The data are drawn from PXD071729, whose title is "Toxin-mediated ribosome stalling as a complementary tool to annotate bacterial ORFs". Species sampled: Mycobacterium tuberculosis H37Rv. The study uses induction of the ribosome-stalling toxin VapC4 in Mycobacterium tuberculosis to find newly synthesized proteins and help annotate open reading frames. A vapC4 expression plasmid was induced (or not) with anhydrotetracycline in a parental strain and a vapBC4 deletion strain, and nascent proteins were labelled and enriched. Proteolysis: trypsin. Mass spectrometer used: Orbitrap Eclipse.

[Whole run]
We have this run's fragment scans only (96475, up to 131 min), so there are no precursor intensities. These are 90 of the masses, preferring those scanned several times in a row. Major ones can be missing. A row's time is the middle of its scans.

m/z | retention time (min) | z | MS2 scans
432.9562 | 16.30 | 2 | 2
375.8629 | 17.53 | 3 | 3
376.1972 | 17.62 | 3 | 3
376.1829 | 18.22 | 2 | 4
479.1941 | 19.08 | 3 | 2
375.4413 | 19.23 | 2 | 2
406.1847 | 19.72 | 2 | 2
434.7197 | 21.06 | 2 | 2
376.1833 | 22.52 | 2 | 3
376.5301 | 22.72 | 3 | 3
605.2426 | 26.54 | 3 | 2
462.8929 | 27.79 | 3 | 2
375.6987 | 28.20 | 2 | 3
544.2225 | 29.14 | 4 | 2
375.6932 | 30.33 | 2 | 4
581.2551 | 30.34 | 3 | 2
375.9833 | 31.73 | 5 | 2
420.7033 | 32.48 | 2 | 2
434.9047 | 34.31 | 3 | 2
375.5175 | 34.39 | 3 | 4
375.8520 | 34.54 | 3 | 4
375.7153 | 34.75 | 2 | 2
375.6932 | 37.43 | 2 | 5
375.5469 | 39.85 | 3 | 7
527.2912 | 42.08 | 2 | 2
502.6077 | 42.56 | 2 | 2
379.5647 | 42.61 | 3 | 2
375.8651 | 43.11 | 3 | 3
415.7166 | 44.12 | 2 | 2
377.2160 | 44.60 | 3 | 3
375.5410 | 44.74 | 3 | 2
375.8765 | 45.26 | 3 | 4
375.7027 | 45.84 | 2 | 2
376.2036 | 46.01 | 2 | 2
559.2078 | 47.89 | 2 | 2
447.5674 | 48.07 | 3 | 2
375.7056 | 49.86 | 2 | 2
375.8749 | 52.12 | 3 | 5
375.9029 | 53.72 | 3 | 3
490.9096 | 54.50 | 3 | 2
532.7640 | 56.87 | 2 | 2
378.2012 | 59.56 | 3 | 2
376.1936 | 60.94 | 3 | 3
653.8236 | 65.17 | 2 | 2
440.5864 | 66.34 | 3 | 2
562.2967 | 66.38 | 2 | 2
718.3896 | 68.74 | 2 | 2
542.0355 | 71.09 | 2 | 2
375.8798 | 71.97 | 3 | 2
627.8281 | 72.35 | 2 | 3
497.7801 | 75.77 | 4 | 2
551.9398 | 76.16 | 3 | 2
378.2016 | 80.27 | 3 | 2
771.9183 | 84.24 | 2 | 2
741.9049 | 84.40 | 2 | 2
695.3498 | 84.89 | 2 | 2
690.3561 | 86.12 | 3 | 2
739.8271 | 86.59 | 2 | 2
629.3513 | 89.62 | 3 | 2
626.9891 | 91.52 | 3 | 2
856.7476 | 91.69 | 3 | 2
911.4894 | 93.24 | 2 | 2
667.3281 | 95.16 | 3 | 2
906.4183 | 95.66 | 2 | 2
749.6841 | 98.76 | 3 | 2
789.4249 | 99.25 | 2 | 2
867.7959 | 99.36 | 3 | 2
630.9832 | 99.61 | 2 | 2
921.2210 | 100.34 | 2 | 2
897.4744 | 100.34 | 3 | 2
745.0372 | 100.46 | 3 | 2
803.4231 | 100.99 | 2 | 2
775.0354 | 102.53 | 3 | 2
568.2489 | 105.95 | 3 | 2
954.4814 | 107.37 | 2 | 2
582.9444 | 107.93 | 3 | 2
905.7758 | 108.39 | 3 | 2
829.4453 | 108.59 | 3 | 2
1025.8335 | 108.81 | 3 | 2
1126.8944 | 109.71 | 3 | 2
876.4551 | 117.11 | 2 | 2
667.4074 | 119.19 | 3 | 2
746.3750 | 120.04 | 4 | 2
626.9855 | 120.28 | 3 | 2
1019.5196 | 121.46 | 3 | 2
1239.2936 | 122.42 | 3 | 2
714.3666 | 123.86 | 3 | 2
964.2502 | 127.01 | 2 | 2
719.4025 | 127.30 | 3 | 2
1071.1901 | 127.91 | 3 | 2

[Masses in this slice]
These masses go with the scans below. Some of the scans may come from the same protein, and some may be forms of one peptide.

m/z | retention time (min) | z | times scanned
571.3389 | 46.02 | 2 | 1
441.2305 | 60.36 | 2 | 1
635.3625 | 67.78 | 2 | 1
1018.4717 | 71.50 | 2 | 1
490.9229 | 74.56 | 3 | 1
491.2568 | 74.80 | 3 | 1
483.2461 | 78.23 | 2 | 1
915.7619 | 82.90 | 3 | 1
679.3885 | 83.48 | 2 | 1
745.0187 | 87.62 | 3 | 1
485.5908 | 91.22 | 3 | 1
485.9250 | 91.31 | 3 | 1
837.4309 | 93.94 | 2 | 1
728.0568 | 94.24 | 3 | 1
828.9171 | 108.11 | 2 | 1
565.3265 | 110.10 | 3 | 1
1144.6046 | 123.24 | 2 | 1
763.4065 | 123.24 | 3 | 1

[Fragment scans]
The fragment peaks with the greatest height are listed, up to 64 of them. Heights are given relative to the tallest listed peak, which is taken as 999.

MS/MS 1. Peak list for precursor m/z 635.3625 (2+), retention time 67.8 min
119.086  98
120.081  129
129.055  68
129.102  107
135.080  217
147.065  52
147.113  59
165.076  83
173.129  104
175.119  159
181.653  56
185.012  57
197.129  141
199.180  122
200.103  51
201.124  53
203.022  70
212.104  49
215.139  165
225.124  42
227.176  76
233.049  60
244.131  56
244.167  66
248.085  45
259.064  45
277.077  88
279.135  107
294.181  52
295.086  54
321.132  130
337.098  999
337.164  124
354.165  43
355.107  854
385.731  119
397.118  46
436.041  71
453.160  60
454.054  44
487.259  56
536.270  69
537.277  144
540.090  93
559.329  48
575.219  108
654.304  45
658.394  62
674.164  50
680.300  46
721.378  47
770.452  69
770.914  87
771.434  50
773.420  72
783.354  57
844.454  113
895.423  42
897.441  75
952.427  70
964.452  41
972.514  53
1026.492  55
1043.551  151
Matches:
- LLAQADVVVADR | good
Protein: uroporphyrinogen-III C-methyltransferase (cysG, I6X5I7)
Fragment annotation:
175.119: y1
199.180: a2
227.176: b2
658.394: y6
773.420: y7
844.454: y8
972.514: y9
1043.551: y10

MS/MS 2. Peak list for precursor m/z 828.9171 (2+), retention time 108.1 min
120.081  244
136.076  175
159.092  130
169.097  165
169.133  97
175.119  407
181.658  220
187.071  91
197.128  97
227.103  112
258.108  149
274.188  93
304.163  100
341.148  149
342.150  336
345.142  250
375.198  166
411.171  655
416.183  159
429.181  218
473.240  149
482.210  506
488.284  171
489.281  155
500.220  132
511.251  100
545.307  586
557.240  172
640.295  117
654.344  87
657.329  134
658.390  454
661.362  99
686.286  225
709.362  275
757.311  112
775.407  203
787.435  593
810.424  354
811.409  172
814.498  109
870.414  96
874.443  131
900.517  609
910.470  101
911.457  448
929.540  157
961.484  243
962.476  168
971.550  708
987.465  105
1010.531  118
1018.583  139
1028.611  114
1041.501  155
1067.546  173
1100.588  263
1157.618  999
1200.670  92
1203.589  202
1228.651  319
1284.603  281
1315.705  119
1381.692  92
Matches:
- C[+39.9949]VVSAGEALELGLAER | fair
Protein: p-hydroxybenzoic acid--AMP ligase FadD22 (fadD22, P9WQ61), if the peptide is right
Fragment annotation:
175.119: y1
187.071: internal GE
258.108: internal AGE
304.163: y2
342.150: b3
345.142: internal SAGE
375.198: y3
411.171: b4-H2O
429.181: b4
482.210: b5-H2O
488.284: y4
500.220: b5
545.307: y5
557.240: b6
658.390: y6
686.286: b7
757.311: b8
787.435: y7
870.414: b9
900.517: y8
971.550: y9
1100.588: y10
1157.618: y11
1228.651: y12
1315.705: y13

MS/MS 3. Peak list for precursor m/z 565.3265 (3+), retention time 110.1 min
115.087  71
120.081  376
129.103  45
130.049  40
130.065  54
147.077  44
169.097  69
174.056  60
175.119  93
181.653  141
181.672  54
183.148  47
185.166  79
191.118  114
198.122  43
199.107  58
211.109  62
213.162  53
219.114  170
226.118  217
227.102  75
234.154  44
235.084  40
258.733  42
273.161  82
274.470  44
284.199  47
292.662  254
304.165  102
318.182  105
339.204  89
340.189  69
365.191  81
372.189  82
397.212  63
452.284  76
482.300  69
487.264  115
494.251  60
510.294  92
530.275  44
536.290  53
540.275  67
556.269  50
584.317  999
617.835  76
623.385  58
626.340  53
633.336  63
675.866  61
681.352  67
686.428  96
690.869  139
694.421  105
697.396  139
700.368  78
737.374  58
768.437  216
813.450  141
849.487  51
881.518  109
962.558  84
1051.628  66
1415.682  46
Matches: unassigned

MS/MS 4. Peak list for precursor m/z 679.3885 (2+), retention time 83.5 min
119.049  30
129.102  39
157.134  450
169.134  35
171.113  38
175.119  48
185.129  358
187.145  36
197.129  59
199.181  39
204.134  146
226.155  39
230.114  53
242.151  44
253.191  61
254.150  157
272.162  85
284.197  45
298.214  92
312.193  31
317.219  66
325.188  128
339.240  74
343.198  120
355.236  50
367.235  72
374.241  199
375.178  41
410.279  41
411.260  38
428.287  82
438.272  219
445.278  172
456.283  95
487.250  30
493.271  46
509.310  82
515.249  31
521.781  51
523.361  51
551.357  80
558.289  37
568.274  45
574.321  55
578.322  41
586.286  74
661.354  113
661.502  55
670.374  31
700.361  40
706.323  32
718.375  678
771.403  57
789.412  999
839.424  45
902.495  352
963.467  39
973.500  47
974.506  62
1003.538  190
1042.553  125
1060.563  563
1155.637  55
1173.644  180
Matches:
- ALLGTIAGSEAGLGK | firm
Protein: p-hydroxybenzoic acid--AMP ligase FadD22 (fadD22, P9WQ61)
Fragment annotation:
129.102: y1-H2O
157.134: a2
171.113: internal LG
185.129: b2
204.134: y2
242.151: internal IAG
254.150: internal LGT-H2O
272.162: internal LGT
284.197: internal LLG
298.214: b3
317.219: y3
343.198: internal GTIA
355.236: b4
374.241: y4
428.287: a5
438.272: b5-H2O
445.278: y5
456.283: b5
493.271: y11-H2O(2+)
521.781: y12-H2O(2+)
551.357: b6-H2O
574.321: y6
578.322: y13-H2O(2+)
661.354: y7
700.361: y8-H2O
718.375: y8
771.403: y9-H2O
789.412: y9
902.495: y10
1003.538: y11
1042.553: y12-H2O
1060.563: y12
1155.637: y13-H2O
1173.644: y13

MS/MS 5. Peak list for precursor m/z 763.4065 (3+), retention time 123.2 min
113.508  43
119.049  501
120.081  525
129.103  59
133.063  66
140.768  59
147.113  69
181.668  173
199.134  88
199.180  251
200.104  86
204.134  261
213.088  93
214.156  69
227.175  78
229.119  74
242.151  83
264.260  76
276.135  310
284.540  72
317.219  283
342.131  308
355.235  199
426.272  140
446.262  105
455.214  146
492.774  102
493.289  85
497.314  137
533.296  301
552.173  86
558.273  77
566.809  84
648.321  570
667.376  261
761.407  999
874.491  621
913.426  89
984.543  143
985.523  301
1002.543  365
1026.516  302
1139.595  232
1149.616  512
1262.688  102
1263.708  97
Matches:
- LIQAASTPDEIFQLIDSELGK | firm
Protein: p-hydroxybenzoic acid--AMP ligase FadD22 (fadD22, P9WQ61)
Fragment annotation:
120.081: immonium F
129.103: y1-H2O
147.113: y1
199.180: a2
200.104: internal QA
204.134: y2
213.088: internal PD
214.156: internal IQ-CO
227.175: b2
229.119: internal ID
242.151: internal IQ
276.135: internal FQ
317.219: y3
342.131: internal PDE
355.235: b3
426.272: b4
446.262: y4
455.214: internal PDEI
492.774: y9-H2O(2+)
497.314: b5
533.296: y5
648.321: y6
667.376: b7-H2O
761.407: y7
874.491: y8
984.543: y9-H2O
985.523: y9-NH3
1002.543: y9
1026.516: b10
1139.595: b11
1149.616: y10
1262.688: y11

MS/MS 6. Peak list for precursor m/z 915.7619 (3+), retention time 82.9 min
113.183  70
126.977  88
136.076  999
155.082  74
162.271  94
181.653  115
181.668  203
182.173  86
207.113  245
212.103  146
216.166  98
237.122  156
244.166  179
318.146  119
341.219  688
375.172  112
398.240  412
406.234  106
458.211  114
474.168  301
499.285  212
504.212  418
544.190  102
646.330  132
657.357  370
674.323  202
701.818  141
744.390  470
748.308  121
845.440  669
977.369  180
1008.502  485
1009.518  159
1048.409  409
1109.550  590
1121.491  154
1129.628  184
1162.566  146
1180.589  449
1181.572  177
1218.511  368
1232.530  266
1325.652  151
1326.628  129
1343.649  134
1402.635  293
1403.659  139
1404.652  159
Matches:
- VAPGGYEPM[+15.9949]GGDALAYATYTSGTTGPPK | good
Protein: p-hydroxybenzoic acid--AMP ligase FadD22 (fadD22, P9WQ61)
Fragment annotation:
136.076: immonium Y
155.082: internal PG
212.103: internal PGG
244.166: y2
341.219: y3
398.240: y4
474.168: internal PM[+15.9949]GGD
499.285: y5
504.212: internal PGGYE
657.357: y7
744.390: y8
845.440: y9
1008.502: y10
1109.550: y11
1162.566: y12-H2O
1180.589: y12
1218.511: b13
1325.652: y13-H2O
1326.628: y13-NH3
1343.649: y13
1402.635: b15

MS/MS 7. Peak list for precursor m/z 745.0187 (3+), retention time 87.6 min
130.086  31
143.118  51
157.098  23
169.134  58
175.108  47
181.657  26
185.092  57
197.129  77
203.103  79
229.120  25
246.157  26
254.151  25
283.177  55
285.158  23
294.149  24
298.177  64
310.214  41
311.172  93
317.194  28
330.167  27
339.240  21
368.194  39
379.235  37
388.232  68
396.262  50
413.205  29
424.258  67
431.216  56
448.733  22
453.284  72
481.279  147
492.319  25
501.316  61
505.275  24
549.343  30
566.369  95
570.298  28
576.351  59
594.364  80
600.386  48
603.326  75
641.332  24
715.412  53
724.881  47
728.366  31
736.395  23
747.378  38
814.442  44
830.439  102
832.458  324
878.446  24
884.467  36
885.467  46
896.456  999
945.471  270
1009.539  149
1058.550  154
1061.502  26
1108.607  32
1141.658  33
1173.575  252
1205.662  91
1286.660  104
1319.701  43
Matches:
- GYWNRPDSPVANEGWLDTR | tentative
Protein: p-hydroxybenzoic acid--AMP ligase FadD22 (fadD22, P9WQ61), if the peptide is right
Fragment annotation:
747.378: y6
1061.502: y9
Probably mixed in: TTLDLDDDVIAAAR, 2+, precursor 744.88. Ions: b2 203.103, y2 246.157, y3 317.194, y4 388.232, b4 431.216, y5 501.316, y6 600.386, y7 715.412, y8 830.439, y10 1058.550, y11 1173.575, y12 1286.660

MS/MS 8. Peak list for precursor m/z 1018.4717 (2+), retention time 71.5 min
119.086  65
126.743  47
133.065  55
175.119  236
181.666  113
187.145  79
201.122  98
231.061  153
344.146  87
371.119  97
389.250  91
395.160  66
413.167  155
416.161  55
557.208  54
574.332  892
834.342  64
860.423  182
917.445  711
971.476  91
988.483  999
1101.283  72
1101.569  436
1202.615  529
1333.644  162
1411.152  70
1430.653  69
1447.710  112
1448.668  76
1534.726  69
Matches:
- DDLSASNMTIAGGNDGGATLR | firm
Protein: p-hydroxybenzoic acid--AMP ligase FadD22 (fadD22, P9WQ61)
Fragment annotation:
175.119: y1
201.122: internal LS
231.061: b2
344.146: b3
389.250: y3
413.167: b4-H2O
574.332: y6
834.342: b8
860.423: y9
917.445: y10
988.483: y11
1101.569: y12
1202.615: y13
1333.644: y14
1430.653: y15-NH3
1447.710: y15
1534.726: y16

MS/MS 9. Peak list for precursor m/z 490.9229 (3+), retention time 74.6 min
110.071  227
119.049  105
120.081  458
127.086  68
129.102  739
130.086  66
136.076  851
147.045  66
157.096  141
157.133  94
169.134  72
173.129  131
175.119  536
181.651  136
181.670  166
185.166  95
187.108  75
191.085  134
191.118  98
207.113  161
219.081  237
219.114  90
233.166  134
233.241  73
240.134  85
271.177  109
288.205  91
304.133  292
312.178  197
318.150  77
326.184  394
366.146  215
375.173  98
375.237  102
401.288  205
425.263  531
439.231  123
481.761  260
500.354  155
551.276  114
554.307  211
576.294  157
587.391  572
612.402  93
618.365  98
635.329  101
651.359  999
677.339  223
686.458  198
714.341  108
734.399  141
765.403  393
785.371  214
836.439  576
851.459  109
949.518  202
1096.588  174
Matches:
- GVM[+15.9949]AFLANPELHR | firm
Protein: p-hydroxybenzoic acid--AMP ligase FadD22 (fadD22, P9WQ61)
Fragment annotation:
110.071: immonium H
120.081: immonium F
129.102: a2
157.096: b2
175.119: y1
191.085: internal M[+15.9949]A-CO
191.118: internal AF-CO
219.081: internal M[+15.9949]A
219.114: internal AF
240.134: b3-CH4SO
304.133: b3
312.178: y2
318.150: internal VM[+15.9949]A
326.184: y5(2+)
366.146: internal M[+15.9949]AF
375.173: b4
425.263: y3
554.307: y4
635.329: b6
651.359: y5
765.403: y6
836.439: y7
949.518: y8
1096.588: y9

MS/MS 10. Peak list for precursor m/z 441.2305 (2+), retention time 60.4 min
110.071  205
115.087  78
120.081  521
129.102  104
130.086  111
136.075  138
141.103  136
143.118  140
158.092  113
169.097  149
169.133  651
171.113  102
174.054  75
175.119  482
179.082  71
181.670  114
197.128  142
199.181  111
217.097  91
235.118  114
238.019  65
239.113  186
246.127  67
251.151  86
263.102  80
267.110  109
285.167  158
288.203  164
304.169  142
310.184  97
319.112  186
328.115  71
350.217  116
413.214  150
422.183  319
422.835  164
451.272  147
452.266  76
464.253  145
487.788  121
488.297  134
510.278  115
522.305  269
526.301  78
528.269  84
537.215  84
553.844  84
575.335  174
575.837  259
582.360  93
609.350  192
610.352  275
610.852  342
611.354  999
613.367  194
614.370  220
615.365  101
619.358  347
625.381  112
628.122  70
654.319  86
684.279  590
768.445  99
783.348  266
Matches:
- FDPAIYR | tentative
Protein: Methyltransferase type 11 domain-containing protein (Rv0329c, O07253), if the peptide is right
Fragment annotation:
120.081: immonium F
136.075: immonium Y
158.092: y1-NH3
175.119: y1
263.102: b2
310.184: y5(2+)
451.272: y3
522.305: y4
619.358: y5

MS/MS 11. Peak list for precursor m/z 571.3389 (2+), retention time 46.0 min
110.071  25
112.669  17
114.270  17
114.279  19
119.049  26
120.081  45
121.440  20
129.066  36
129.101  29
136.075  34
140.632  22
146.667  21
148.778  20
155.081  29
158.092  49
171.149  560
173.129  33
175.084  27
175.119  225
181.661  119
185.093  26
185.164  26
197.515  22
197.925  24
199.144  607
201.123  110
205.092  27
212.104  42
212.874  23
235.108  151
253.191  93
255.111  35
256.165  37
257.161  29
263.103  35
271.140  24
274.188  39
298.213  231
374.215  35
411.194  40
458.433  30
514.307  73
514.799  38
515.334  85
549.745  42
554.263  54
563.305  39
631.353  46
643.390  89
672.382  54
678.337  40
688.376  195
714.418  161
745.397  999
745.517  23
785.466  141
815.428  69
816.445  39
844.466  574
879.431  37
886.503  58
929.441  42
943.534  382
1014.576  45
Matches:
- VVVVGGGTVAQR | firm
Protein: uroporphyrinogen-III C-methyltransferase (cysG, I6X5I7)
Fragment annotation:
158.092: y1-NH3
171.149: a2
173.129: internal TV-CO
175.119: y1
199.144: b2
201.123: internal TV
256.165: internal VVG
271.140: internal VGGG
298.213: b3
374.215: y3
631.353: y6
688.376: y7
745.397: y8
844.466: y9
943.534: y10
Probably mixed in: GAAGTAAQAAVVR, 2+, precursor 571.82. Ions: b2 129.066, y2 274.188, y5 515.334, y6 643.390, y8 785.466, y11 1014.576

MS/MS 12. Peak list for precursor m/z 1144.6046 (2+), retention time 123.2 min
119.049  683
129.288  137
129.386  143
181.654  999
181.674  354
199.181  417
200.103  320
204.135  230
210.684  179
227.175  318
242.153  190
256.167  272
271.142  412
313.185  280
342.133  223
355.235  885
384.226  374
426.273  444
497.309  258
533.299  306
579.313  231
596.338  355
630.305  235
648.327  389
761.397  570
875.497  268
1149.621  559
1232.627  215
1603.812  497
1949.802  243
The same neutral mass as scan 5, at another charge and at about the same time. Shared peaks include that scan's b3, b4, b5, y2, y5, y6, y7 and y10.
Matches:
- LIQAASTPDEIFQLIDSELGK | firm
Protein: p-hydroxybenzoic acid--AMP ligase FadD22 (fadD22, P9WQ61)
Fragment annotation:
199.181: a2
200.103: internal QA
204.135: y2
227.175: b2
242.153: internal IQ
271.142: internal QAA
313.185: internal IQA
342.133: internal PDE
355.235: b3
384.226: internal IQAA
426.273: b4
497.309: b5
533.299: y5
630.305: y6-H2O
648.327: y6
761.397: y7
1149.621: y10
1603.812: y14

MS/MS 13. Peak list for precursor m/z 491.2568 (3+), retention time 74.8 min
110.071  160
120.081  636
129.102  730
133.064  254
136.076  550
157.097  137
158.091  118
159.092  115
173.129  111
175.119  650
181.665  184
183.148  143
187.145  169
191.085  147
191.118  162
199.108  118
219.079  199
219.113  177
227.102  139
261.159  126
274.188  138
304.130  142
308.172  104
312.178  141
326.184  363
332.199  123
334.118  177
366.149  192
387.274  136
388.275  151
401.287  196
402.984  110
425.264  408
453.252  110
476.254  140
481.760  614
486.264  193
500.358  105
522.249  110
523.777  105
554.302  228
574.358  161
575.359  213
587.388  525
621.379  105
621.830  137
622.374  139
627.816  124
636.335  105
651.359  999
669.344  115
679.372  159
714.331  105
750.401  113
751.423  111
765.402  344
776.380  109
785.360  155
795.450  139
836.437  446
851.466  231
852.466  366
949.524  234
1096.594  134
Matches:
- GVM[+15.9949]AFLANPELHR as its M+1 isotope | firm
Protein: p-hydroxybenzoic acid--AMP ligase FadD22 (fadD22, P9WQ61)
Fragment annotation:
110.071: immonium H
120.081: immonium F
129.102: a2
157.097: b2
158.091: y1-NH3
175.119: y1
191.085: internal M[+15.9949]A-CO
191.118: internal AF-CO
199.108: internal PE-CO
219.079: internal M[+15.9949]A
219.113: internal AF
227.102: internal PE
261.159: internal FL
304.130: b3
312.178: y2
326.184: y5(2+)
332.199: internal AFL
366.149: internal M[+15.9949]AF
425.264: y3
554.302: y4
651.359: y5
765.402: y6
836.437: y7
949.524: y8
1096.594: y9

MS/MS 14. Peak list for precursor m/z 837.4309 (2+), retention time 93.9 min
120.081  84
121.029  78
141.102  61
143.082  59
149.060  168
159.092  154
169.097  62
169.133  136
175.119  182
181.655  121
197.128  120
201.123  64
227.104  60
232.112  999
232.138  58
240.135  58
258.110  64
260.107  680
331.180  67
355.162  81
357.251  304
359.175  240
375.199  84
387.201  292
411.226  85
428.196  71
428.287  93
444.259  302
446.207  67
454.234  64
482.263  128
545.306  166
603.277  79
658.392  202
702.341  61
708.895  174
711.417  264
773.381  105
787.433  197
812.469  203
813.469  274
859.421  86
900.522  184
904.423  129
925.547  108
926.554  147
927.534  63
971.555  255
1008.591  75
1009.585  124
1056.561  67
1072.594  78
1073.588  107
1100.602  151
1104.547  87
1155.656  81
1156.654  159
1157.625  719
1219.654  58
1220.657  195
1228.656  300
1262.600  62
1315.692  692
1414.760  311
Matches:
- C[+57.0215]VVSAGEALELGLAER | firm
Protein: p-hydroxybenzoic acid--AMP ligase FadD22 (fadD22, P9WQ61)
Fragment annotation:
175.119: y1
232.112: a2
260.107: b2
331.180: a3
359.175: b3
375.199: y3
428.196: b4-H2O
446.207: b4
545.306: y5
658.392: y6
787.433: y7
900.522: y8
971.555: y9
1100.602: y10
1157.625: y11
1228.656: y12
1315.692: y13
1414.760: y14
Probably mixed in: AADPVFM[+15.9949]LTGPIPATR, 2+, precursor 836.94. Ions: b2 143.082, b3 258.110, b4 355.162, y4 444.259, b5 454.234, y7 711.417, y8 812.469, y9 925.547, y11 1219.654

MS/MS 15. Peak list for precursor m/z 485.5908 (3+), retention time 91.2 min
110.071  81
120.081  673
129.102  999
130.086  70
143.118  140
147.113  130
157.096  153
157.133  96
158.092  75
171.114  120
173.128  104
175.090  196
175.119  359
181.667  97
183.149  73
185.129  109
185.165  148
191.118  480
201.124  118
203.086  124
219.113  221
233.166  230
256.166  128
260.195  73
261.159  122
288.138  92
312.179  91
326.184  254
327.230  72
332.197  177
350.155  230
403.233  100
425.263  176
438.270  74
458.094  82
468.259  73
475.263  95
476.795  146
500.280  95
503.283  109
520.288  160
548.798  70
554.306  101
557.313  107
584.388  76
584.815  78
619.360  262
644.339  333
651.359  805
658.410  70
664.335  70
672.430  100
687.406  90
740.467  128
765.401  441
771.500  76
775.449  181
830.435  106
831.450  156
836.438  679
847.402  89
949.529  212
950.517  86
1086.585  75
Relative to scan 9, this peptide measures about 16.00 Da lighter. Recurring here: scan 9's y2, y3, y4, y5, y5(2+), y6, y7 and y8. Shifted by that mass: that scan's b3 to 288.138.
Matches:
- GVMAFLANPELHR | firm
Protein: p-hydroxybenzoic acid--AMP ligase FadD22 (fadD22, P9WQ61)
Fragment annotation:
110.071: immonium H
120.081: immonium F
129.102: a2
157.096: b2
157.133: internal LA-CO
158.092: y1-NH3
175.090: internal MA-CO
175.119: y1
185.129: internal LA
191.118: internal AF-CO
203.086: internal MA
219.113: internal AF
233.166: internal FL-CO
261.159: internal FL
288.138: b3
312.179: y2
326.184: y5(2+)
332.197: internal AFL
350.155: internal MAF
403.233: internal AFLA
425.263: y3
475.263: y8(2+)
548.798: y9(2+)
554.306: y4
651.359: y5
765.401: y6
836.438: y7
949.529: y8

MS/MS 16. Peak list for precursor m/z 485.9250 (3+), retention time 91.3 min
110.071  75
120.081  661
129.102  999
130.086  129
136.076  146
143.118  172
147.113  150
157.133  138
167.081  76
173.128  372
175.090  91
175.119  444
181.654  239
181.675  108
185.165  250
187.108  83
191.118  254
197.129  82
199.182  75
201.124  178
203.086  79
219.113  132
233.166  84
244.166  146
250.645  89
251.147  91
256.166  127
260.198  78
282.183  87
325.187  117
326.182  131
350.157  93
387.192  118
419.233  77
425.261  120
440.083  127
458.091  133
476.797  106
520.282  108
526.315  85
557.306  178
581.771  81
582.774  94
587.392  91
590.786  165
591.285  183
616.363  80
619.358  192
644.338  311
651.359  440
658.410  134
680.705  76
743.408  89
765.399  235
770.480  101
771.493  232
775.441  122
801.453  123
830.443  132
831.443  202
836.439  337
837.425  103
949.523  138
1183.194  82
Matches:
- GVMAFLANPELHR as its M+1 isotope | firm
Protein: p-hydroxybenzoic acid--AMP ligase FadD22 (fadD22, P9WQ61)
Fragment annotation:
110.071: immonium H
120.081: immonium F
129.102: a2
175.119: y1
326.182: y5(2+)
425.261: y3
651.359: y5
765.399: y6
836.439: y7
949.523: y8

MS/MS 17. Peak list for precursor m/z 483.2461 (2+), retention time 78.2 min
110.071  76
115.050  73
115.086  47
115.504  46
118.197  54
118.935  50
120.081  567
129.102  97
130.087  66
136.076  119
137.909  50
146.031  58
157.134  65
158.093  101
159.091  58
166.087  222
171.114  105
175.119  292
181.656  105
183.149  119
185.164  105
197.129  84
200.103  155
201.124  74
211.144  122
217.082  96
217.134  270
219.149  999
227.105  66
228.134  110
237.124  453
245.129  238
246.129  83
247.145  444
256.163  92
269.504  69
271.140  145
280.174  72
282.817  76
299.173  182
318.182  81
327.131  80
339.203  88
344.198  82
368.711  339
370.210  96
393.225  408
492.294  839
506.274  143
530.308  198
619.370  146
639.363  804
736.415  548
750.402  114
Matches:
- GGDPFVFAR | firm
Protein: uroporphyrinogen-III C-methyltransferase (cysG, I6X5I7)
Fragment annotation:
115.050: b2
120.081: immonium F
158.093: y1-NH3
175.119: y1
318.182: internal VFA
327.131: b4
344.198: internal PFV
368.711: y6(2+)
393.225: y3
492.294: y4
639.363: y5
736.415: y6

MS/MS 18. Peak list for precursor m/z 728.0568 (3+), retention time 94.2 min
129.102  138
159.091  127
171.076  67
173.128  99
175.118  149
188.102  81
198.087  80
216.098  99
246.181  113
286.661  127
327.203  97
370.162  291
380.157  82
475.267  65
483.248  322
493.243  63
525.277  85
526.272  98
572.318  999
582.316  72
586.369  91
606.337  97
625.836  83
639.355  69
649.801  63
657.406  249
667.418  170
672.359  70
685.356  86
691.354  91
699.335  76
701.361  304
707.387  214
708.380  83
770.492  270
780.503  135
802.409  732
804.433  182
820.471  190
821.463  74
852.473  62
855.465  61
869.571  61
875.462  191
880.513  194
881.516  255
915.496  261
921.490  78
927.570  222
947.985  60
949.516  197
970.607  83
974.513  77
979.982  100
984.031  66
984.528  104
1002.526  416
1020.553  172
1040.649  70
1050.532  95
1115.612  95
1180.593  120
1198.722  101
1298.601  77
Matches:
- QSPTKPIWELSLTEPGSGVR | firm
Protein: p-hydroxybenzoic acid--AMP ligase FadD22 (fadD22, P9WQ61)
Fragment annotation:
159.091: immonium W
175.118: y1
188.102: a2
198.087: b2-H2O
216.098: b2
286.661: y6(2+)
327.203: internal PTK
475.267: y5
493.243: y10-NH3(2+)
525.277: b5-NH3
526.272: internal PIWE
572.318: y6
582.316: b10-NH3(2+)
625.836: b11-NH3(2+)
639.355: b6
701.361: y7
802.409: y8
915.496: y9
921.490: b8-NH3
984.031: y18(2+)
984.528: y10-H2O
1002.526: y10
1050.532: b9-NH3
1115.612: y11
Probably mixed in: EQGTIFLGGPPLVK, 2+, precursor 728.42. Ions: y2 246.181, y7 667.418, y8 780.503, y9 927.570, y10 1040.649, y12 1198.722

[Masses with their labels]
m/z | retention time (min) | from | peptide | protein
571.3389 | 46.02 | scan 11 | VVVVGGGTVAQR | cysG
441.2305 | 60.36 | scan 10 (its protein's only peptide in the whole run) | FDPAIYR (uncertain) | Methyltransferase type 11 domain-containing protein (O07253), if the peptide is right (rests on one peptide)
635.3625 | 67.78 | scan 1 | LLAQADVVVADR | cysG
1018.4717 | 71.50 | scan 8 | DDLSASNMTIAGGNDGGATLR | fadD22
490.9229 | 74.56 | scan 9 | GVM[+15.9949]AFLANPELHR | fadD22
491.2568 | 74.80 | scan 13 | GVM[+15.9949]AFLANPELHR as its M+1 isotope | fadD22
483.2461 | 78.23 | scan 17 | GGDPFVFAR | cysG
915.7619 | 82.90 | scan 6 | VAPGGYEPM[+15.9949]GGDALAYATYTSGTTGPPK | fadD22
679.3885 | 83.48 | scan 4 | ALLGTIAGSEAGLGK | fadD22
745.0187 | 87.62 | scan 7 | GYWNRPDSPVANEGWLDTR (uncertain) | fadD22, if the peptide is right
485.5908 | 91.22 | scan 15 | GVMAFLANPELHR | fadD22
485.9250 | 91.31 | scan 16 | GVMAFLANPELHR as its M+1 isotope | fadD22
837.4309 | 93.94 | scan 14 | C[+57.0215]VVSAGEALELGLAER | fadD22
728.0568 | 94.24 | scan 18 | QSPTKPIWELSLTEPGSGVR | fadD22
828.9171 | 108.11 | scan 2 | C[+39.9949]VVSAGEALELGLAER (uncertain) | fadD22, if the peptide is right
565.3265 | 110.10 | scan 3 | unknown | -
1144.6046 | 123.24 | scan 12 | LIQAASTPDEIFQLIDSELGK | fadD22
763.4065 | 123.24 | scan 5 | LIQAASTPDEIFQLIDSELGK | fadD22

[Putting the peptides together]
- Scans 1, 11 and 17: 3 peptides of uroporphyrinogen-III C-methyltransferase (cysG, I6X5I7). These scans cover residues 17-28, 182-193 and 245-253 of its 405 residues.
- Scans 4, 5, 6, 8, 9, 12, 13, 14, 15, 16 and 18: 7 peptides of p-hydroxybenzoic acid--AMP ligase FadD22 (fadD22, P9WQ61). These scans cover residues 79-91, 134-161, 264-279, 489-508, 512-532 and 670-705 of its 705 residues. Scans 2 and 7 may belong here too.